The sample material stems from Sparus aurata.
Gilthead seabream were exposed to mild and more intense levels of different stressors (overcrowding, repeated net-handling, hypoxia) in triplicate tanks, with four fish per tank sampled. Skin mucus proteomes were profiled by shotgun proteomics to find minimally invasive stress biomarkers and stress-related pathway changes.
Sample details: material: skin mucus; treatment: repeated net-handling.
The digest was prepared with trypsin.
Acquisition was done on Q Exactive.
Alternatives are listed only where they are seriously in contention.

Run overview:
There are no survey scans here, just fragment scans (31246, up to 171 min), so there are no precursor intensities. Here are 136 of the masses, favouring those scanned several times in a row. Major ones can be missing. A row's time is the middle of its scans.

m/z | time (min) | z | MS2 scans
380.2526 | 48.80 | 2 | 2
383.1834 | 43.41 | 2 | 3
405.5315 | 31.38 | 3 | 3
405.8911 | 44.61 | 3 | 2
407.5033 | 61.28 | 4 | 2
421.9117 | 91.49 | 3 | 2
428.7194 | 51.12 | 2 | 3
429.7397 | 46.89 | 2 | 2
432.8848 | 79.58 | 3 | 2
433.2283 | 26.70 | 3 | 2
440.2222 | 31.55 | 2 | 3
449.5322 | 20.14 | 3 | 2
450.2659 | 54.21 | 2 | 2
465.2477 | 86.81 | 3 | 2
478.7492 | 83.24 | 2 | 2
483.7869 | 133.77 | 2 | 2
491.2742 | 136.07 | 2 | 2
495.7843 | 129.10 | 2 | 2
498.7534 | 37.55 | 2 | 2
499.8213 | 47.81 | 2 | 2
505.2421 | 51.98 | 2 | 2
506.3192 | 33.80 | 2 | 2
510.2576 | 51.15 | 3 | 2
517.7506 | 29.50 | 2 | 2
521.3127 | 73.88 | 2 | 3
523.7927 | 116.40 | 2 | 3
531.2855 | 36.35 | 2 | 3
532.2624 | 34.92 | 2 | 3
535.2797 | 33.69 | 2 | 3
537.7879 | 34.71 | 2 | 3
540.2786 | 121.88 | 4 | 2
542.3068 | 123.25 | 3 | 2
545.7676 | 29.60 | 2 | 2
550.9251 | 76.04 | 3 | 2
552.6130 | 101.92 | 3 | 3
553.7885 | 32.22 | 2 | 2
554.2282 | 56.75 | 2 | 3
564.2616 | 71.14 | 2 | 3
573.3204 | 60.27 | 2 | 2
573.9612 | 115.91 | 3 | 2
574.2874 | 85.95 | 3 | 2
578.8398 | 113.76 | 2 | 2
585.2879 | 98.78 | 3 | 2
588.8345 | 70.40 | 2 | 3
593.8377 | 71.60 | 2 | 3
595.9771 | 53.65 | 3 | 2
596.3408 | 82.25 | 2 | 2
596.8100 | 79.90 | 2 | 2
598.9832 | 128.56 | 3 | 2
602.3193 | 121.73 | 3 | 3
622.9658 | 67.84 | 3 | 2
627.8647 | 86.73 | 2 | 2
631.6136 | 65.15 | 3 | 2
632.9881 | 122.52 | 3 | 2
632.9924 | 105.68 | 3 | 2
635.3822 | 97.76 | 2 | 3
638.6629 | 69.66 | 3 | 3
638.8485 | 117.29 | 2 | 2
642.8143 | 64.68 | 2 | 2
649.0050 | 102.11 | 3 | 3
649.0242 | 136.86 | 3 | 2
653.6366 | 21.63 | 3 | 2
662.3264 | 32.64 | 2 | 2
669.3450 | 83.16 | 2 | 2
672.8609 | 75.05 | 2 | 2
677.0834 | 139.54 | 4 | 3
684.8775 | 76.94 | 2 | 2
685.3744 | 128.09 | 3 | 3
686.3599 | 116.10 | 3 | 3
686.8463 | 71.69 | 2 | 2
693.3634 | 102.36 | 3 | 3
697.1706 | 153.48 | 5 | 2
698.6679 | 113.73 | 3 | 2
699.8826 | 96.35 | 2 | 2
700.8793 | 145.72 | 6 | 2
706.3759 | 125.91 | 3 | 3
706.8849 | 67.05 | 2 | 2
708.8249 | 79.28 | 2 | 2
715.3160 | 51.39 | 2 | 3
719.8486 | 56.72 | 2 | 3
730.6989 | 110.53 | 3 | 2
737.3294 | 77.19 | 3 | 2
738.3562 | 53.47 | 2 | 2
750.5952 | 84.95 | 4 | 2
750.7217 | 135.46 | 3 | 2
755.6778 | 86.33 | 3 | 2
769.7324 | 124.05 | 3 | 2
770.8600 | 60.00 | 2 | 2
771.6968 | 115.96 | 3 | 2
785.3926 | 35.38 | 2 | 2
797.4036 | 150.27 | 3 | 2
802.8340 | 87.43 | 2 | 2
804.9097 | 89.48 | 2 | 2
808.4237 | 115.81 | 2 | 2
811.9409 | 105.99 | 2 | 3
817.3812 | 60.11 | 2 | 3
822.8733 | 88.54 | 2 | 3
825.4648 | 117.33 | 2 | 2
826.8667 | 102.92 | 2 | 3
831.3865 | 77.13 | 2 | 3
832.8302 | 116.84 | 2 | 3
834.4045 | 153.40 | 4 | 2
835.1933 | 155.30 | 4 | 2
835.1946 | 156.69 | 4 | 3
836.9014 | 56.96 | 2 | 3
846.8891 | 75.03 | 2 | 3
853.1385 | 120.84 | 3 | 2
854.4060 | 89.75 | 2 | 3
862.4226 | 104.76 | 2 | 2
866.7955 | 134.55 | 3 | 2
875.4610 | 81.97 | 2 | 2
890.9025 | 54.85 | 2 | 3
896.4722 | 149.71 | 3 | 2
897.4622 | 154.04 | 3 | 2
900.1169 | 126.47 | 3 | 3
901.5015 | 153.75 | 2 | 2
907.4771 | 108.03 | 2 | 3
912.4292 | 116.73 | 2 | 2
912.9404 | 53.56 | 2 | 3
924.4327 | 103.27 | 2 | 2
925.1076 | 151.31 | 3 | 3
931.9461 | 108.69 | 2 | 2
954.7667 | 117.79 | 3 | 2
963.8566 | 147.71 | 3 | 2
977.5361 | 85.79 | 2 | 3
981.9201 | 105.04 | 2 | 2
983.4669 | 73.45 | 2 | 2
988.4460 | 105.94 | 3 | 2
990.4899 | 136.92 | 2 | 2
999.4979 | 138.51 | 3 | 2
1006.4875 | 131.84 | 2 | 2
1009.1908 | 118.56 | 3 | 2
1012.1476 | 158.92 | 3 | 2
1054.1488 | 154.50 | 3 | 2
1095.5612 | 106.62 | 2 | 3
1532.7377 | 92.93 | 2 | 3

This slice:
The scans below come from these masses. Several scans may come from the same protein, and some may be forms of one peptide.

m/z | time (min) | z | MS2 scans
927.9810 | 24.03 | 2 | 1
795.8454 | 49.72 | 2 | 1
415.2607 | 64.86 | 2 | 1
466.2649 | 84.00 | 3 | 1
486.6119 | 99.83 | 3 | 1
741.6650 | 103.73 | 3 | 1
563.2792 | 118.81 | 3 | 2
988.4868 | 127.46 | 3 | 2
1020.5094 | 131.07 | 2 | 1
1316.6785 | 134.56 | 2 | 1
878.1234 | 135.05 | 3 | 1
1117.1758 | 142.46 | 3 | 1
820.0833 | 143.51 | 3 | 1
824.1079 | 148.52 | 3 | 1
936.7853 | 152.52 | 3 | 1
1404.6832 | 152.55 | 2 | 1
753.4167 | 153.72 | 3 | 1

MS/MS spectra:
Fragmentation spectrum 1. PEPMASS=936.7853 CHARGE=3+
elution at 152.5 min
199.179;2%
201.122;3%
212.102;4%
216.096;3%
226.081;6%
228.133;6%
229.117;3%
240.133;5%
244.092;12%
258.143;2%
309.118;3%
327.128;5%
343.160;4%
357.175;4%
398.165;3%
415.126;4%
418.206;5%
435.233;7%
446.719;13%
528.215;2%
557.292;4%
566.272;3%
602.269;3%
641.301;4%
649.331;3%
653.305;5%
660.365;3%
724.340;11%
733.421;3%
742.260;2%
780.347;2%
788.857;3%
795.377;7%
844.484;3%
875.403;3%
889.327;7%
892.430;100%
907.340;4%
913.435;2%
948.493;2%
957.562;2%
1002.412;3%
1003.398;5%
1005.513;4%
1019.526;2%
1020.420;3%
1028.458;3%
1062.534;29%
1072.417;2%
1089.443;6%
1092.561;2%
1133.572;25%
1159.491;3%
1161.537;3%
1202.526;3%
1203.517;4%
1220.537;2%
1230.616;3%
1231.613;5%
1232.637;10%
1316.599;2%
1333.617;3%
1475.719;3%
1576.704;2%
Leading candidate: ENTADDNFLSLLNEVAGIPAASMPYR
Estimated confidence: 0.99
Other candidates: none
Peaks accounted for:
892.430,y8
1062.534,y10
1133.572,y11
446.719,y8++
244.092,b2
724.340,y6
1232.637,y12
435.233,y3
889.327,b8-H2O
795.377,y7
1089.443,b10-H2O
226.081,b2-H2O
228.133,internal LN
327.128,b3-H2O
653.305,y5
418.206,y3-NH3
1003.398,b9-NH3
240.133,internal PAA
357.175,internal LNE
1005.513,y9
343.160,internal NEV
1203.517,b11-NH3
907.340,b8
201.122,internal LS
398.165,b4-H2O
1020.420,b9
216.096,a2
1333.617,b12
1002.412,b9-H2O
1202.526,b11-H2O
566.272,y4
1475.719,y14
875.403,y8-NH3
229.117,internal EV
1316.599,b12-NH3
1220.537,b11
1576.704,b14
742.260,b7-H2O

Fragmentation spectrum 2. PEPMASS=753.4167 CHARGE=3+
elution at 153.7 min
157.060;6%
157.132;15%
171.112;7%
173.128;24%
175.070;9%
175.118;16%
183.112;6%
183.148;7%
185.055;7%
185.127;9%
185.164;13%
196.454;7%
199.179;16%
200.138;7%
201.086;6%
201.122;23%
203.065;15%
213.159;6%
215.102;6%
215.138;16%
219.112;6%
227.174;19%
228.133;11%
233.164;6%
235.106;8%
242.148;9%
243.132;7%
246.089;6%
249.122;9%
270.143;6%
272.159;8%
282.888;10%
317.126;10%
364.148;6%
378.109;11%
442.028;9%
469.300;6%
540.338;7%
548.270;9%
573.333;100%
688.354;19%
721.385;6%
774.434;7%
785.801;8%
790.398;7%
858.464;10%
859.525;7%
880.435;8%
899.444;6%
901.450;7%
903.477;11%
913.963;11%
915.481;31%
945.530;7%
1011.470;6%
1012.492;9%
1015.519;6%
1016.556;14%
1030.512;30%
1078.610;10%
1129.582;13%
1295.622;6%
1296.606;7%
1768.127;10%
Leading candidate: LLLEIAYEAIVDGGLDPSTLR
Estimated confidence: 0.99
Other candidates: none
Peaks accounted for:
573.333,y5
915.481,y9
1030.512,y10
688.354,y6
227.174,b2
175.118,y1
199.179,a2
1016.556,b9
1129.582,y11
228.133,internal GGL
858.464,y8
1012.492,y10-H2O
945.530,b8
469.300,b4
364.148,internal AYE

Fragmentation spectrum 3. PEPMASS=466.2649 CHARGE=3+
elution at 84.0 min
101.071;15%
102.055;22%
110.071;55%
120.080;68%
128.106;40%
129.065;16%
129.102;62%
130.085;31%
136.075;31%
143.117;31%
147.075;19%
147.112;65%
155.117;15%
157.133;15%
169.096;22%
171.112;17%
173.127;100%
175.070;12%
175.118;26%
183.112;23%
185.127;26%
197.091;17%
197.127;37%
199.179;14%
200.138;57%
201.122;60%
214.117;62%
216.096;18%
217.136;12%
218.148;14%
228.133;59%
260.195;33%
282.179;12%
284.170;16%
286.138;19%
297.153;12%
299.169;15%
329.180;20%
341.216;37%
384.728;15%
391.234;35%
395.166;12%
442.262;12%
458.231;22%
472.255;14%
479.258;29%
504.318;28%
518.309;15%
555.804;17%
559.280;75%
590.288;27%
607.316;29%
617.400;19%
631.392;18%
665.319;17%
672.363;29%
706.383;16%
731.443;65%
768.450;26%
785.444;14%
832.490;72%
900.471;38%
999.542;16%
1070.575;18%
Leading candidate: VNIAVDLITSSHK
Estimated confidence: 0.99
Other candidates: none
Peaks accounted for:
559.280,y5
147.112,y1
214.117,b2
129.102,y1-H2O
110.071,immonium H
900.471,y8
130.085,y1-NH3
672.363,y6
458.231,y4
286.138,internal AVD
1070.575,y10
197.091,b2-NH3
284.170,y2
999.542,y9
299.169,internal NIA
785.444,y7

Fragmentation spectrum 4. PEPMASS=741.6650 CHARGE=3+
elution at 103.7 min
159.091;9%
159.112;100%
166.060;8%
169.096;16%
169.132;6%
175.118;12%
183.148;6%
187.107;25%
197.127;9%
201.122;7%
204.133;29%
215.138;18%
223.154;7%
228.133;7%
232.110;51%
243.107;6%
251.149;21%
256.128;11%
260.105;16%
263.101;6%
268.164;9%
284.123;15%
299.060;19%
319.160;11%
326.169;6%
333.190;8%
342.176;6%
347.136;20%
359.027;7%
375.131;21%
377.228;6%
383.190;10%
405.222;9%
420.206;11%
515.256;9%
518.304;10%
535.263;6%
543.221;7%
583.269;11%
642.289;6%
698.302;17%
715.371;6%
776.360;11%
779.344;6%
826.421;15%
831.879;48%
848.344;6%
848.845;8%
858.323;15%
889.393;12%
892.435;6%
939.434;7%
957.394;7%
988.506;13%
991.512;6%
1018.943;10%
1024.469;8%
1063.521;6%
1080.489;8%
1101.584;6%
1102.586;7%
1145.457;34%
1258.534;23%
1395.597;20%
Leading candidate: SVC[Carbamidomethyl]VDPAVHLGMVC[Carbamidomethyl]DYTDGK
Estimated confidence: 0.99
Other candidates: none
Peaks accounted for:
159.112,a2
232.110,internal VC[Carbamidomethyl]-CO
831.879,y15++
1145.457,y10
204.133,y2
187.107,b2
1258.534,y11
251.149,internal HL
375.131,internal C[Carbamidomethyl]VD
1395.597,y12
347.136,b3
698.302,y6
169.096,b2-H2O
260.105,internal VC[Carbamidomethyl]
858.323,y7
284.123,internal DPA
889.393,y16++
583.269,y5
319.160,y3
420.206,y4
518.304,internal PAVHL
1018.943,y18++
383.190,internal VDPA
405.222,internal PAVH
268.164,internal PAV
957.394,y8
543.221,b5-H2O
223.154,internal HL-CO

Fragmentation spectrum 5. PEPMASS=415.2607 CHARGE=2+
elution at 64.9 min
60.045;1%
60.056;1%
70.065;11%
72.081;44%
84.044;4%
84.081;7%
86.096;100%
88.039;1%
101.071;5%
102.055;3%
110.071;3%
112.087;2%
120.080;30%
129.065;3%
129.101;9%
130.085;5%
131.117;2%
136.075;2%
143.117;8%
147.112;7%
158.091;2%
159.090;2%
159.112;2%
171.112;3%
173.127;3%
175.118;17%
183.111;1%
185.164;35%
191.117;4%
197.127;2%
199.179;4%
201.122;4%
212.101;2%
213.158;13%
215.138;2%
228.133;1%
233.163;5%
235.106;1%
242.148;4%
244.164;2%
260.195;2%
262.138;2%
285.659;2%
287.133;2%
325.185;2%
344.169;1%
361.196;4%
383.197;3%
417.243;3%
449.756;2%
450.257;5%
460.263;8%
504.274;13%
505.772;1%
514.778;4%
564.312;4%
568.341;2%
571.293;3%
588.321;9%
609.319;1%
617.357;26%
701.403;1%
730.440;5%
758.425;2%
Leading candidate: VLLSLER
Estimated confidence: 0.99
Other candidates: none
Peaks accounted for:
86.096,immonium L/I
72.081,immonium V
185.164,a2
617.357,y5
175.118,y1
213.158,b2
504.274,y4
730.440,y6
84.044,immonium E-H2O
201.122,internal LS
173.127,internal LS-CO
417.243,y3
102.055,immonium E
112.087,immonium R-NH3
287.133,y2-NH3
158.091,y1-NH3
183.111,internal LS-H2O
60.045,immonium S
Probably co-isolated: AGLQVWR (2+), giving b2 129.065, b3 242.148, y2 361.196, y3 460.263, y4 588.321, y5 701.403, y6 758.425

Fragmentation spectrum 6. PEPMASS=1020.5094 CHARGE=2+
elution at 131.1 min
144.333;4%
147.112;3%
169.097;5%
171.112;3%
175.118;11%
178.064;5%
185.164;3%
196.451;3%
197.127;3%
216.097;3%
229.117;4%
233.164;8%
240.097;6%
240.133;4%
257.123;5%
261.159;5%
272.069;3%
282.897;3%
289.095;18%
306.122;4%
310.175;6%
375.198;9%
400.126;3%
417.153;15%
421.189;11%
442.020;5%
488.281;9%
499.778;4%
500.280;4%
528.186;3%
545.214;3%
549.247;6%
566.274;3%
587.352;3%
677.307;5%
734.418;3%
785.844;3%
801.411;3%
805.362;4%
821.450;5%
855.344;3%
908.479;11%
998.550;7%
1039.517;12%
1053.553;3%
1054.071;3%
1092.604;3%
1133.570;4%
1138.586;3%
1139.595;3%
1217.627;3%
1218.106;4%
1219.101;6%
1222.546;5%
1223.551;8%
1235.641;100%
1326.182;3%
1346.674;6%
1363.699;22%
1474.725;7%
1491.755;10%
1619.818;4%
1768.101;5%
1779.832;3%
Leading candidate: FLC[Carbamidomethyl]QQQPVMSSFVLAER
Estimated confidence: 0.99
Other candidates: none
Peaks accounted for:
1235.641,y11
1363.699,y12
289.095,internal C[Carbamidomethyl]Q
417.153,internal C[Carbamidomethyl]QQ
1039.517,y9
908.479,y8
175.118,y1
421.189,b3
1491.755,y13
488.281,y4
375.198,y3
233.164,a2
1474.725,y13-NH3
1346.674,y12-NH3
549.247,b4
821.450,y7
261.159,b2
257.123,internal QQ
677.307,b5
805.362,b6
1619.818,y14
545.214,internal C[Carbamidomethyl]QQQ
1217.627,y11-H2O
1139.595,y10 isotope
801.411,y14-H2O++
197.127,internal PV
1138.586,y10
587.352,y5
1779.832,y15
734.418,y6

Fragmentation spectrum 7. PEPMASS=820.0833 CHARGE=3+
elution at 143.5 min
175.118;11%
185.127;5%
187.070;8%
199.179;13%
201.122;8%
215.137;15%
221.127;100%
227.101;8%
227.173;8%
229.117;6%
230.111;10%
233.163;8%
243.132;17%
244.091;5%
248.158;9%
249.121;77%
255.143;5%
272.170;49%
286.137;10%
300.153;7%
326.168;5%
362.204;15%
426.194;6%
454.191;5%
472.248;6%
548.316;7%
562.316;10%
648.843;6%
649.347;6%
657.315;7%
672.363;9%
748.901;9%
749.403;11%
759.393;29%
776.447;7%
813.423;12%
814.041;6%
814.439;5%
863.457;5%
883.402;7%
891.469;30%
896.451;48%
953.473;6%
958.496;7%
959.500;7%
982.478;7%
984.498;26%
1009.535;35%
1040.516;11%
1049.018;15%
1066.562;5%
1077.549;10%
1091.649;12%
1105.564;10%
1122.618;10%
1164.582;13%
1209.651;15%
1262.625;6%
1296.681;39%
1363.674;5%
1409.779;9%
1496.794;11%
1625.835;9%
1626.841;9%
Leading candidate: TFLEGEGVESISSIIHSSLAEPR
Estimated confidence: 0.99
Other candidates: none
Peaks accounted for:
221.127,a2
249.121,b2
272.170,y2
896.451,y8
1296.681,y12
1009.535,y9
891.469,y17++
759.393,y7
984.498,y19++
243.132,internal LE
215.137,internal LE-CO
362.204,b3
1209.651,y11
1049.018,y20++
199.179,internal II-CO
813.423,y15++
1496.794,y14
749.403,y14++ isotope
175.118,y1
1105.564,y21++
286.137,internal EGV
1122.618,y10
1626.841,y15 isotope
672.363,y6
748.901,y14++
1625.835,y15
227.101,internal EP
187.070,internal EG
201.122,internal SI
227.173,internal II
300.153,internal LEG
649.347,y12++ isotope
229.117,internal VE
648.843,y12++
472.248,y4
255.143,y2-NH3
185.127,internal LA
244.091,internal GEG

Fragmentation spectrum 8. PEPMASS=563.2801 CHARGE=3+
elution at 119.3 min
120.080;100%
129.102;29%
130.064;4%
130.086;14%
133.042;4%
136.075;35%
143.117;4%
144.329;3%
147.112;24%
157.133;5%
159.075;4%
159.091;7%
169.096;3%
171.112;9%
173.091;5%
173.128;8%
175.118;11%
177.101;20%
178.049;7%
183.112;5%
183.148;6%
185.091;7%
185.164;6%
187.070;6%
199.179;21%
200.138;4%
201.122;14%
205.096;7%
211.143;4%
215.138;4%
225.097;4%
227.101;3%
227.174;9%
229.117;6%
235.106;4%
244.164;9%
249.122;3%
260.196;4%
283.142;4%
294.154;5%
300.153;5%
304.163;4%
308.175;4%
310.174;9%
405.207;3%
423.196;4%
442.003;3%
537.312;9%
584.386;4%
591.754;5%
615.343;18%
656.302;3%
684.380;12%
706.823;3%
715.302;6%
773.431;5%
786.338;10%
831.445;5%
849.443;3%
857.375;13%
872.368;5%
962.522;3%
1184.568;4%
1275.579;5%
Leading candidate: DISHFDAAFFGVHPK
Estimated confidence: 0.99
Other candidates: none
Peaks accounted for:
120.080,immonium F
129.102,y1-H2O
147.112,y1
201.122,a2
130.086,y1-NH3
857.375,b8
684.380,y6
786.338,b7
537.312,y5
244.164,y2
715.302,b6
229.117,b2
831.445,y7
294.154,internal GVH
304.163,internal FGV

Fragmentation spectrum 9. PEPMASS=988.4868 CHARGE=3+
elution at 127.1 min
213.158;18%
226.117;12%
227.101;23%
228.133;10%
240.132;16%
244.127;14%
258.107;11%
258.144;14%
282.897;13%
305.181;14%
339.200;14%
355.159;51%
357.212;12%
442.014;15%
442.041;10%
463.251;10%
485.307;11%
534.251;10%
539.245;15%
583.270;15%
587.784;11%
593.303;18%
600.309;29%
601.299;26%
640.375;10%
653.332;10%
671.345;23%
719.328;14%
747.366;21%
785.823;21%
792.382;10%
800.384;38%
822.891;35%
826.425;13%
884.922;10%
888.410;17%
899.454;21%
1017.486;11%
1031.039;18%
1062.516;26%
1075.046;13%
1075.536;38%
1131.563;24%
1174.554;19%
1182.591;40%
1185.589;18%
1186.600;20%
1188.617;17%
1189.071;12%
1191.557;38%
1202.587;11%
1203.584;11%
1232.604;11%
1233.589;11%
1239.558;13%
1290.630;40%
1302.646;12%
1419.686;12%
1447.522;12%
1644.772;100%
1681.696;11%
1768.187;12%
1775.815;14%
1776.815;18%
Leading candidate: LVGSLYQEANIMPEQVEYVEAHGTGTK
Estimated confidence: 0.99
Other candidates: none
Peaks accounted for:
1644.772,y15
355.159,internal PEQ
1290.630,y12
1191.557,y11
800.384,y8
1075.536,b10
822.891,y15++
600.309,y6
1062.516,y10
671.345,y7
227.101,internal PE
899.454,y9
1776.815,y16 isotope
213.158,b2
888.410,y16++
1188.617,b11
240.132,internal GSL-H2O
583.270,internal PEQVE
1775.815,y16
305.181,y3
339.200,b4-H2O
244.127,internal VGS
258.144,internal GSL
357.212,b4
226.117,internal VGS-H2O
258.107,internal QE
463.251,y5
653.332,y7-H2O
228.133,internal NI
534.251,internal LYQE

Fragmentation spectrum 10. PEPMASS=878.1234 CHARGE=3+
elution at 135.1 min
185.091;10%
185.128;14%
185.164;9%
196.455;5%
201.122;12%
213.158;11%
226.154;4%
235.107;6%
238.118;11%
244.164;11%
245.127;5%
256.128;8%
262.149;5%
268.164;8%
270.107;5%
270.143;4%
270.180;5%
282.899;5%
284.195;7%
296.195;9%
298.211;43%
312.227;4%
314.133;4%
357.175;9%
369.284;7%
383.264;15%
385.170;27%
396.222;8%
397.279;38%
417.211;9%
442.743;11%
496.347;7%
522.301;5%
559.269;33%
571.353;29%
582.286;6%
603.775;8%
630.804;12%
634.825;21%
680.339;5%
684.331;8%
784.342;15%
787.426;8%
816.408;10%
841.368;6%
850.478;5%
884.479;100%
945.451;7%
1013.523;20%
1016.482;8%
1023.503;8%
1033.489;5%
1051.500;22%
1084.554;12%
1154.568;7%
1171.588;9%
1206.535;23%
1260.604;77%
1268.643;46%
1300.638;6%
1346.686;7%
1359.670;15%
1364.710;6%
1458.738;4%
Leading candidate: LSIPGLQGESDGPLPSAEPSEPSLVR
Estimated confidence: 0.90
Other candidates: none
Peaks accounted for:
884.479,y8
1268.643,y12
571.353,y5
385.170,internal PSAE
634.825,y12++
1013.523,y9
201.122,b2
1084.554,y10
442.743,y8++
238.118,internal PSA-H2O
1171.588,y11
296.195,b3-H2O
787.426,y7
396.222,internal PGLQ
268.164,internal IPG
256.128,internal PSA
1346.686,b14-H2O
1154.568,b12
582.286,internal PGLQGE
1364.710,b14
270.107,internal DGP
314.133,internal EPS

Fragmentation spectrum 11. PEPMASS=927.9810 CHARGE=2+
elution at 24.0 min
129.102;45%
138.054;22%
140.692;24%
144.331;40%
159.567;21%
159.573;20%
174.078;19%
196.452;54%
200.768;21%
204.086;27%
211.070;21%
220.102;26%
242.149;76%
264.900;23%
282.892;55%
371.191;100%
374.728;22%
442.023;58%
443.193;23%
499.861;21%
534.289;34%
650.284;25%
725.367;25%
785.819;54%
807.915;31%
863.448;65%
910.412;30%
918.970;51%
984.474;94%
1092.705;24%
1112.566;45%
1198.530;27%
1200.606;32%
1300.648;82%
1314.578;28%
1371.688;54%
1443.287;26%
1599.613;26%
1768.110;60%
Leading candidate: LQELATSKPESHQATSK
Estimated confidence: 0.99
Other candidates: none
Peaks accounted for:
371.191,b3
984.474,y9
1300.648,y12
242.149,b2
1371.688,y13
918.970,prec-H2O++
1112.566,y10
129.102,y1-H2O
534.289,y5
725.367,b13++
650.284,internal PESHQA

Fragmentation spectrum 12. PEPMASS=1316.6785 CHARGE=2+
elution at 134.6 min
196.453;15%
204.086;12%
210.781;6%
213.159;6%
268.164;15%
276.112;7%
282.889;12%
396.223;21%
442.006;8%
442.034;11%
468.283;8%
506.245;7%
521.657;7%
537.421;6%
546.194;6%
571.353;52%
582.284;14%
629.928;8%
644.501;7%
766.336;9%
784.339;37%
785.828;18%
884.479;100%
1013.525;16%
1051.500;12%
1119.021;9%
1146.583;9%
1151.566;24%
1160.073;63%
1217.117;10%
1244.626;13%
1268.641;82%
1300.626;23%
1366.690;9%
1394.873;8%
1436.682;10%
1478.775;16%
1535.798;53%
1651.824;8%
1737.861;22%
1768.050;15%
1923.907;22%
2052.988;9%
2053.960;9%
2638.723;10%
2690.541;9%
Same neutral mass as scan 10, in a different charge state and at about the same time. Recurring here: scan 10's y5, y8, y9 and y12.
Leading candidate: LSIPGLQGESDGPLPSAEPSEPSLVR
Estimated confidence: 0.90
Other candidates: none
Peaks accounted for:
884.479,y8
1268.641,y12
1160.073,y23++
1535.798,y15
571.353,y5
1151.566,y23-NH3++
1737.861,y17
1923.907,y19
396.223,internal PGLQ
1013.525,y9
1478.775,y14
268.164,internal IPG
582.284,internal PGLQGE
468.283,b5
213.159,internal LV

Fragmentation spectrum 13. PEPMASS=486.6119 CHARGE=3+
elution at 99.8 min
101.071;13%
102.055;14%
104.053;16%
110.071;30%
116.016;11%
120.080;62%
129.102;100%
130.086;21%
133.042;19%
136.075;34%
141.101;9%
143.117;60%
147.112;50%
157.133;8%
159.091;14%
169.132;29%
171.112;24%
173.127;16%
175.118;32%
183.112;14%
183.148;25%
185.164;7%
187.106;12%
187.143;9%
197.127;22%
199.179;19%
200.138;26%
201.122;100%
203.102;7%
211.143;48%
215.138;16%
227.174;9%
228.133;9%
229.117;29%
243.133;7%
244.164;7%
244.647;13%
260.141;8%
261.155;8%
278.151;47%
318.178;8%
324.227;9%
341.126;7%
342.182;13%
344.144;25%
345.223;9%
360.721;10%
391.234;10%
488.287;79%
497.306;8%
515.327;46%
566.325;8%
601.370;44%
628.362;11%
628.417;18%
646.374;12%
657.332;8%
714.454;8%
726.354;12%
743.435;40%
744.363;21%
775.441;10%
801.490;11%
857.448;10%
Leading candidate: GLKPTC[Carbamidomethyl]SILPLMK
Estimated confidence: 0.99
Other candidates: none
Peaks accounted for:
129.102,y1-H2O
488.287,y4
143.117,a2
147.112,y1
278.151,y2
601.370,y5
171.112,b2
130.086,y1-NH3
744.363,b7
133.042,immonium C(cam)
104.053,immonium M
342.182,internal PLM
244.647,y4++
726.354,b7-H2O
801.490,y7
391.234,y3
857.448,b8
141.101,b3-H2O++
324.227,internal ILP
657.332,b6
497.306,b5
260.141,y2-H2O
714.454,y6

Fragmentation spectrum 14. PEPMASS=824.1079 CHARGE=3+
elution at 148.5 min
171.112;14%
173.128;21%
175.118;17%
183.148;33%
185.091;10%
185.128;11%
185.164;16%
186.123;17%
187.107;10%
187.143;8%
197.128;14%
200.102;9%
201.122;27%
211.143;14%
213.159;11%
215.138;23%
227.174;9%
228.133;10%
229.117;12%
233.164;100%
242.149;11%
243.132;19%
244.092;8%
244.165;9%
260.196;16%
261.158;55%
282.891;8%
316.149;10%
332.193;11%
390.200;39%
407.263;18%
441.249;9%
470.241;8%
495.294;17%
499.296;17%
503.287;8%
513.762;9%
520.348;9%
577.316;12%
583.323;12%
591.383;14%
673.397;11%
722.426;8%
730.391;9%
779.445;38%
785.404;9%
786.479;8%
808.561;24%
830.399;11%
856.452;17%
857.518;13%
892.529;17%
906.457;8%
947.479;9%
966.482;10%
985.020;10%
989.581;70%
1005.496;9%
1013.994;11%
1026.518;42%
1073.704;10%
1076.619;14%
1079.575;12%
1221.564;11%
Leading candidate: FLEIGKYDLSNNSPLGMALFLK
Estimated confidence: 0.99
Other candidates: none
Peaks accounted for:
233.164,a2
989.581,y9
261.158,b2
390.200,b3
779.445,y7
183.148,internal PL-CO
201.122,internal LS
215.138,internal LE-CO
173.128,internal LS-CO
243.132,internal LE
407.263,y3
495.294,y9++
186.123,internal GK
892.529,y8
260.196,y2
171.112,internal IG
591.383,y5
1076.619,y10
211.143,internal PL
229.117,internal DL
583.323,internal PLGMAL
1079.575,b9
185.128,internal AL
332.193,internal ALF
185.091,internal SP
966.482,b8
316.149,internal DLS
520.348,y4
470.241,internal PLGMA
503.287,b4
722.426,y6

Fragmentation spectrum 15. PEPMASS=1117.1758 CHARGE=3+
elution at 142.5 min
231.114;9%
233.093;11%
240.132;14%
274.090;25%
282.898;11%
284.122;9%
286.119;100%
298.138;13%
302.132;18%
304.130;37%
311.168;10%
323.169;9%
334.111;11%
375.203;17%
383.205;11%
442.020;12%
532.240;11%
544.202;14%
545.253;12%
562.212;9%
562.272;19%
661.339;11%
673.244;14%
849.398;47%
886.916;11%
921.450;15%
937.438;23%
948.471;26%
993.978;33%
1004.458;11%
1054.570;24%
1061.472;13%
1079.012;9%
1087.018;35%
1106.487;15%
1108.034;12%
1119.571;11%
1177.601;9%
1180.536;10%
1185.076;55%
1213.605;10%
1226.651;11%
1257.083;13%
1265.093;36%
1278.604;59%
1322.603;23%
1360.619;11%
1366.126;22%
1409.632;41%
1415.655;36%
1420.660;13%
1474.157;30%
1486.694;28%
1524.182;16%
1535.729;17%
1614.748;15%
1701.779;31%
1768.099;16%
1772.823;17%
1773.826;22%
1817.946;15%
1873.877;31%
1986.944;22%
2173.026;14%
Leading candidate: ATMVESSDC[Carbamidomethyl]PVWLTASQAHC[Carbamidomethyl]GIVGMVNC[Carbamidomethyl]LR
Estimated confidence: 0.99
Other candidates: none
Peaks accounted for:
286.119,b3-H2O
1278.604,y11
1185.076,y21++
849.398,y7
1409.632,y25++
304.130,b3
1265.093,y22++
1415.655,y12
1087.018,y19++
993.978,y18++
1873.877,y17
1701.779,y15
1474.157,y26++
1486.694,y13
948.471,y8
1322.603,y23++
937.438,y17++
1773.826,y16 isotope
1366.126,y24++
1986.944,y18
562.272,y4
1772.823,y16
1614.748,y14
2173.026,y19
545.253,y4-NH3
532.240,b5
886.916,y16++
233.093,internal TM
661.339,y5
383.205,internal PVW
231.114,internal MV

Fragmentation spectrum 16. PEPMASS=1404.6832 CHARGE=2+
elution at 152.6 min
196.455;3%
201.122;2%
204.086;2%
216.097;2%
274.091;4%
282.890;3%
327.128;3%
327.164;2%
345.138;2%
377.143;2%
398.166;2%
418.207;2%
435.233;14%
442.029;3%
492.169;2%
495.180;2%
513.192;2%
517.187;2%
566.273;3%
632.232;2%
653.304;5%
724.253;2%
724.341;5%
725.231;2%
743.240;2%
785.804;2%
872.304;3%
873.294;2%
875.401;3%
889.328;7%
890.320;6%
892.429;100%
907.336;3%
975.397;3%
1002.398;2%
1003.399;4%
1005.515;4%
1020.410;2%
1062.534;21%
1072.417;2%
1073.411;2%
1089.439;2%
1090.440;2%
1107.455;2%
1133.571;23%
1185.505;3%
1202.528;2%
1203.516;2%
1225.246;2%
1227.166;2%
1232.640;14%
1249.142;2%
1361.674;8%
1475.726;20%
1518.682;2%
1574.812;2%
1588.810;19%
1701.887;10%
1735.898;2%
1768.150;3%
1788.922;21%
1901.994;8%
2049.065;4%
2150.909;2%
Same neutral mass as scan 1, at another charge and at about the same time. Recurring here: scan 1's y5, y6, y8, y9, y10, y11, y12 and y14.
Leading candidate: ENTADDNFLSLLNEVAGIPAASMPYR
Estimated confidence: 0.99
Other candidates: none
Peaks accounted for:
892.429,y8
1133.571,y11
1788.922,y17
1062.534,y10
1475.726,y14
1588.810,y15
1232.640,y12
435.233,y3
1701.887,y16
1901.994,y18
1361.674,y13
889.328,b8-H2O
890.320,b8-NH3
724.341,y6
653.304,y5
1005.515,y9
1003.399,b9-NH3
2049.065,y19
907.336,b8
566.273,y4
327.128,b3-H2O
875.401,y8-NH3
1203.516,b11-NH3
1090.440,b10-H2O isotope
743.240,b7-NH3
1107.455,b10
345.138,b3
513.192,b5-H2O
398.166,b4-H2O
1089.439,b10-H2O
1202.528,b11-H2O
492.169,internal DDNF
216.097,a2
201.122,internal LS
418.207,y3-NH3
327.164,internal PAAS
377.143,internal DNF

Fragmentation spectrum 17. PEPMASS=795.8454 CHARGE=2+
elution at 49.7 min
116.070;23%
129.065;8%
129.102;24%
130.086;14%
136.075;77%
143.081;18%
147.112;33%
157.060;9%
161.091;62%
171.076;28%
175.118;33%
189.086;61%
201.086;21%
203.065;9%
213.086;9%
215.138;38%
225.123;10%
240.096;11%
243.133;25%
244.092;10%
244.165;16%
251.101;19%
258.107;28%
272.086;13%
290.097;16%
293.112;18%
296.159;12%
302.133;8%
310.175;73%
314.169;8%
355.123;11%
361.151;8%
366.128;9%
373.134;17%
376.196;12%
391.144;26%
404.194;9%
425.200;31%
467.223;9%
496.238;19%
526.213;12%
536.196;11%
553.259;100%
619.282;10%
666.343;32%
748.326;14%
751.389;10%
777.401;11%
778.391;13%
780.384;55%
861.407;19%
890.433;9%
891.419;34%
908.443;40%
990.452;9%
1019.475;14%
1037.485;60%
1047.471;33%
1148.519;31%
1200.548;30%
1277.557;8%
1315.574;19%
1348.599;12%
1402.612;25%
Leading candidate: TSSDYEQNLGADYK
Estimated confidence: 0.90
Other candidates: none
Peaks accounted for:
553.259,y5
136.075,immonium Y
310.175,y2
161.091,a2
189.086,b2
1037.485,y9
780.384,y7
908.443,y8
891.419,y8-NH3
147.112,y1
666.343,y6
425.200,y3
1200.548,y10
171.076,b2-H2O
258.107,b3-H2O
391.144,b4
1402.612,y12
129.102,y1-H2O
496.238,y4
1315.574,y11
293.112,internal YE
373.134,b4-H2O
290.097,internal SSD
1019.475,y9-H2O
130.086,y1-NH3
272.086,internal SSD-H2O
536.196,b5-H2O
244.092,internal GAD
890.433,y8-H2O
366.128,internal SDY
203.065,internal SD
129.065,internal GA

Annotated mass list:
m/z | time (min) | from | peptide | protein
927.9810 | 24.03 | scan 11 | LQELATSKPESHQATSK | FASN
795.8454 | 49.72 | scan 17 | TSSDYEQNLGADYK | FASN
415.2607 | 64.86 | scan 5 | VLLSLER | FASN
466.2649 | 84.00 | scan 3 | VNIAVDLITSSHK | FASN
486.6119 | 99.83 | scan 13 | GLKPTC[Carbamidomethyl]SILPLMK | FASN
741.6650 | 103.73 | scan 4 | SVC[Carbamidomethyl]VDPAVHLGMVC[Carbamidomethyl]DYTDGK | FASN
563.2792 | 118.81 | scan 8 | DISHFDAAFFGVHPK | FASN
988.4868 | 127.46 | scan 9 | LVGSLYQEANIMPEQVEYVEAHGTGTK | FASN
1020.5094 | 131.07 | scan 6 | FLC[Carbamidomethyl]QQQPVMSSFVLAER | FASN
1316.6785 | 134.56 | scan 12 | LSIPGLQGESDGPLPSAEPSEPSLVR | FASN
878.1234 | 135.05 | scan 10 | LSIPGLQGESDGPLPSAEPSEPSLVR | FASN
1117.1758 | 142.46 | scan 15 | ATMVESSDC[Carbamidomethyl]PVWLTASQAHC[Carbamidomethyl]GIVGMVNC[Carbamidomethyl]LR | FASN
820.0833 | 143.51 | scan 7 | TFLEGEGVESISSIIHSSLAEPR | FASN
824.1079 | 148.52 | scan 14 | FLEIGKYDLSNNSPLGMALFLK | FASN
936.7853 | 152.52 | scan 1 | ENTADDNFLSLLNEVAGIPAASMPYR | FASN
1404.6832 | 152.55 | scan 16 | ENTADDNFLSLLNEVAGIPAASMPYR | FASN
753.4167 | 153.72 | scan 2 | LLLEIAYEAIVDGGLDPSTLR | FASN

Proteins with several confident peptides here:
- Scans 1, 2, 3, 4, 5, 6, 7, 8, 9, 10, 11, 12, 13, 14, 15, 16 and 17: 15 peptides of Fatty acid synthase (FASN, A0A671VHI1). These scans cover residues 56-70, 81-101, 272-298, 344-350, 443-468, 774-786, 1058-1077, 1163-1188, 1443-1472, 1775-1796, 2107-2123, 2196-2212, 2399-2411, 2452-2465 and 2485-2507 of its 2513 residues.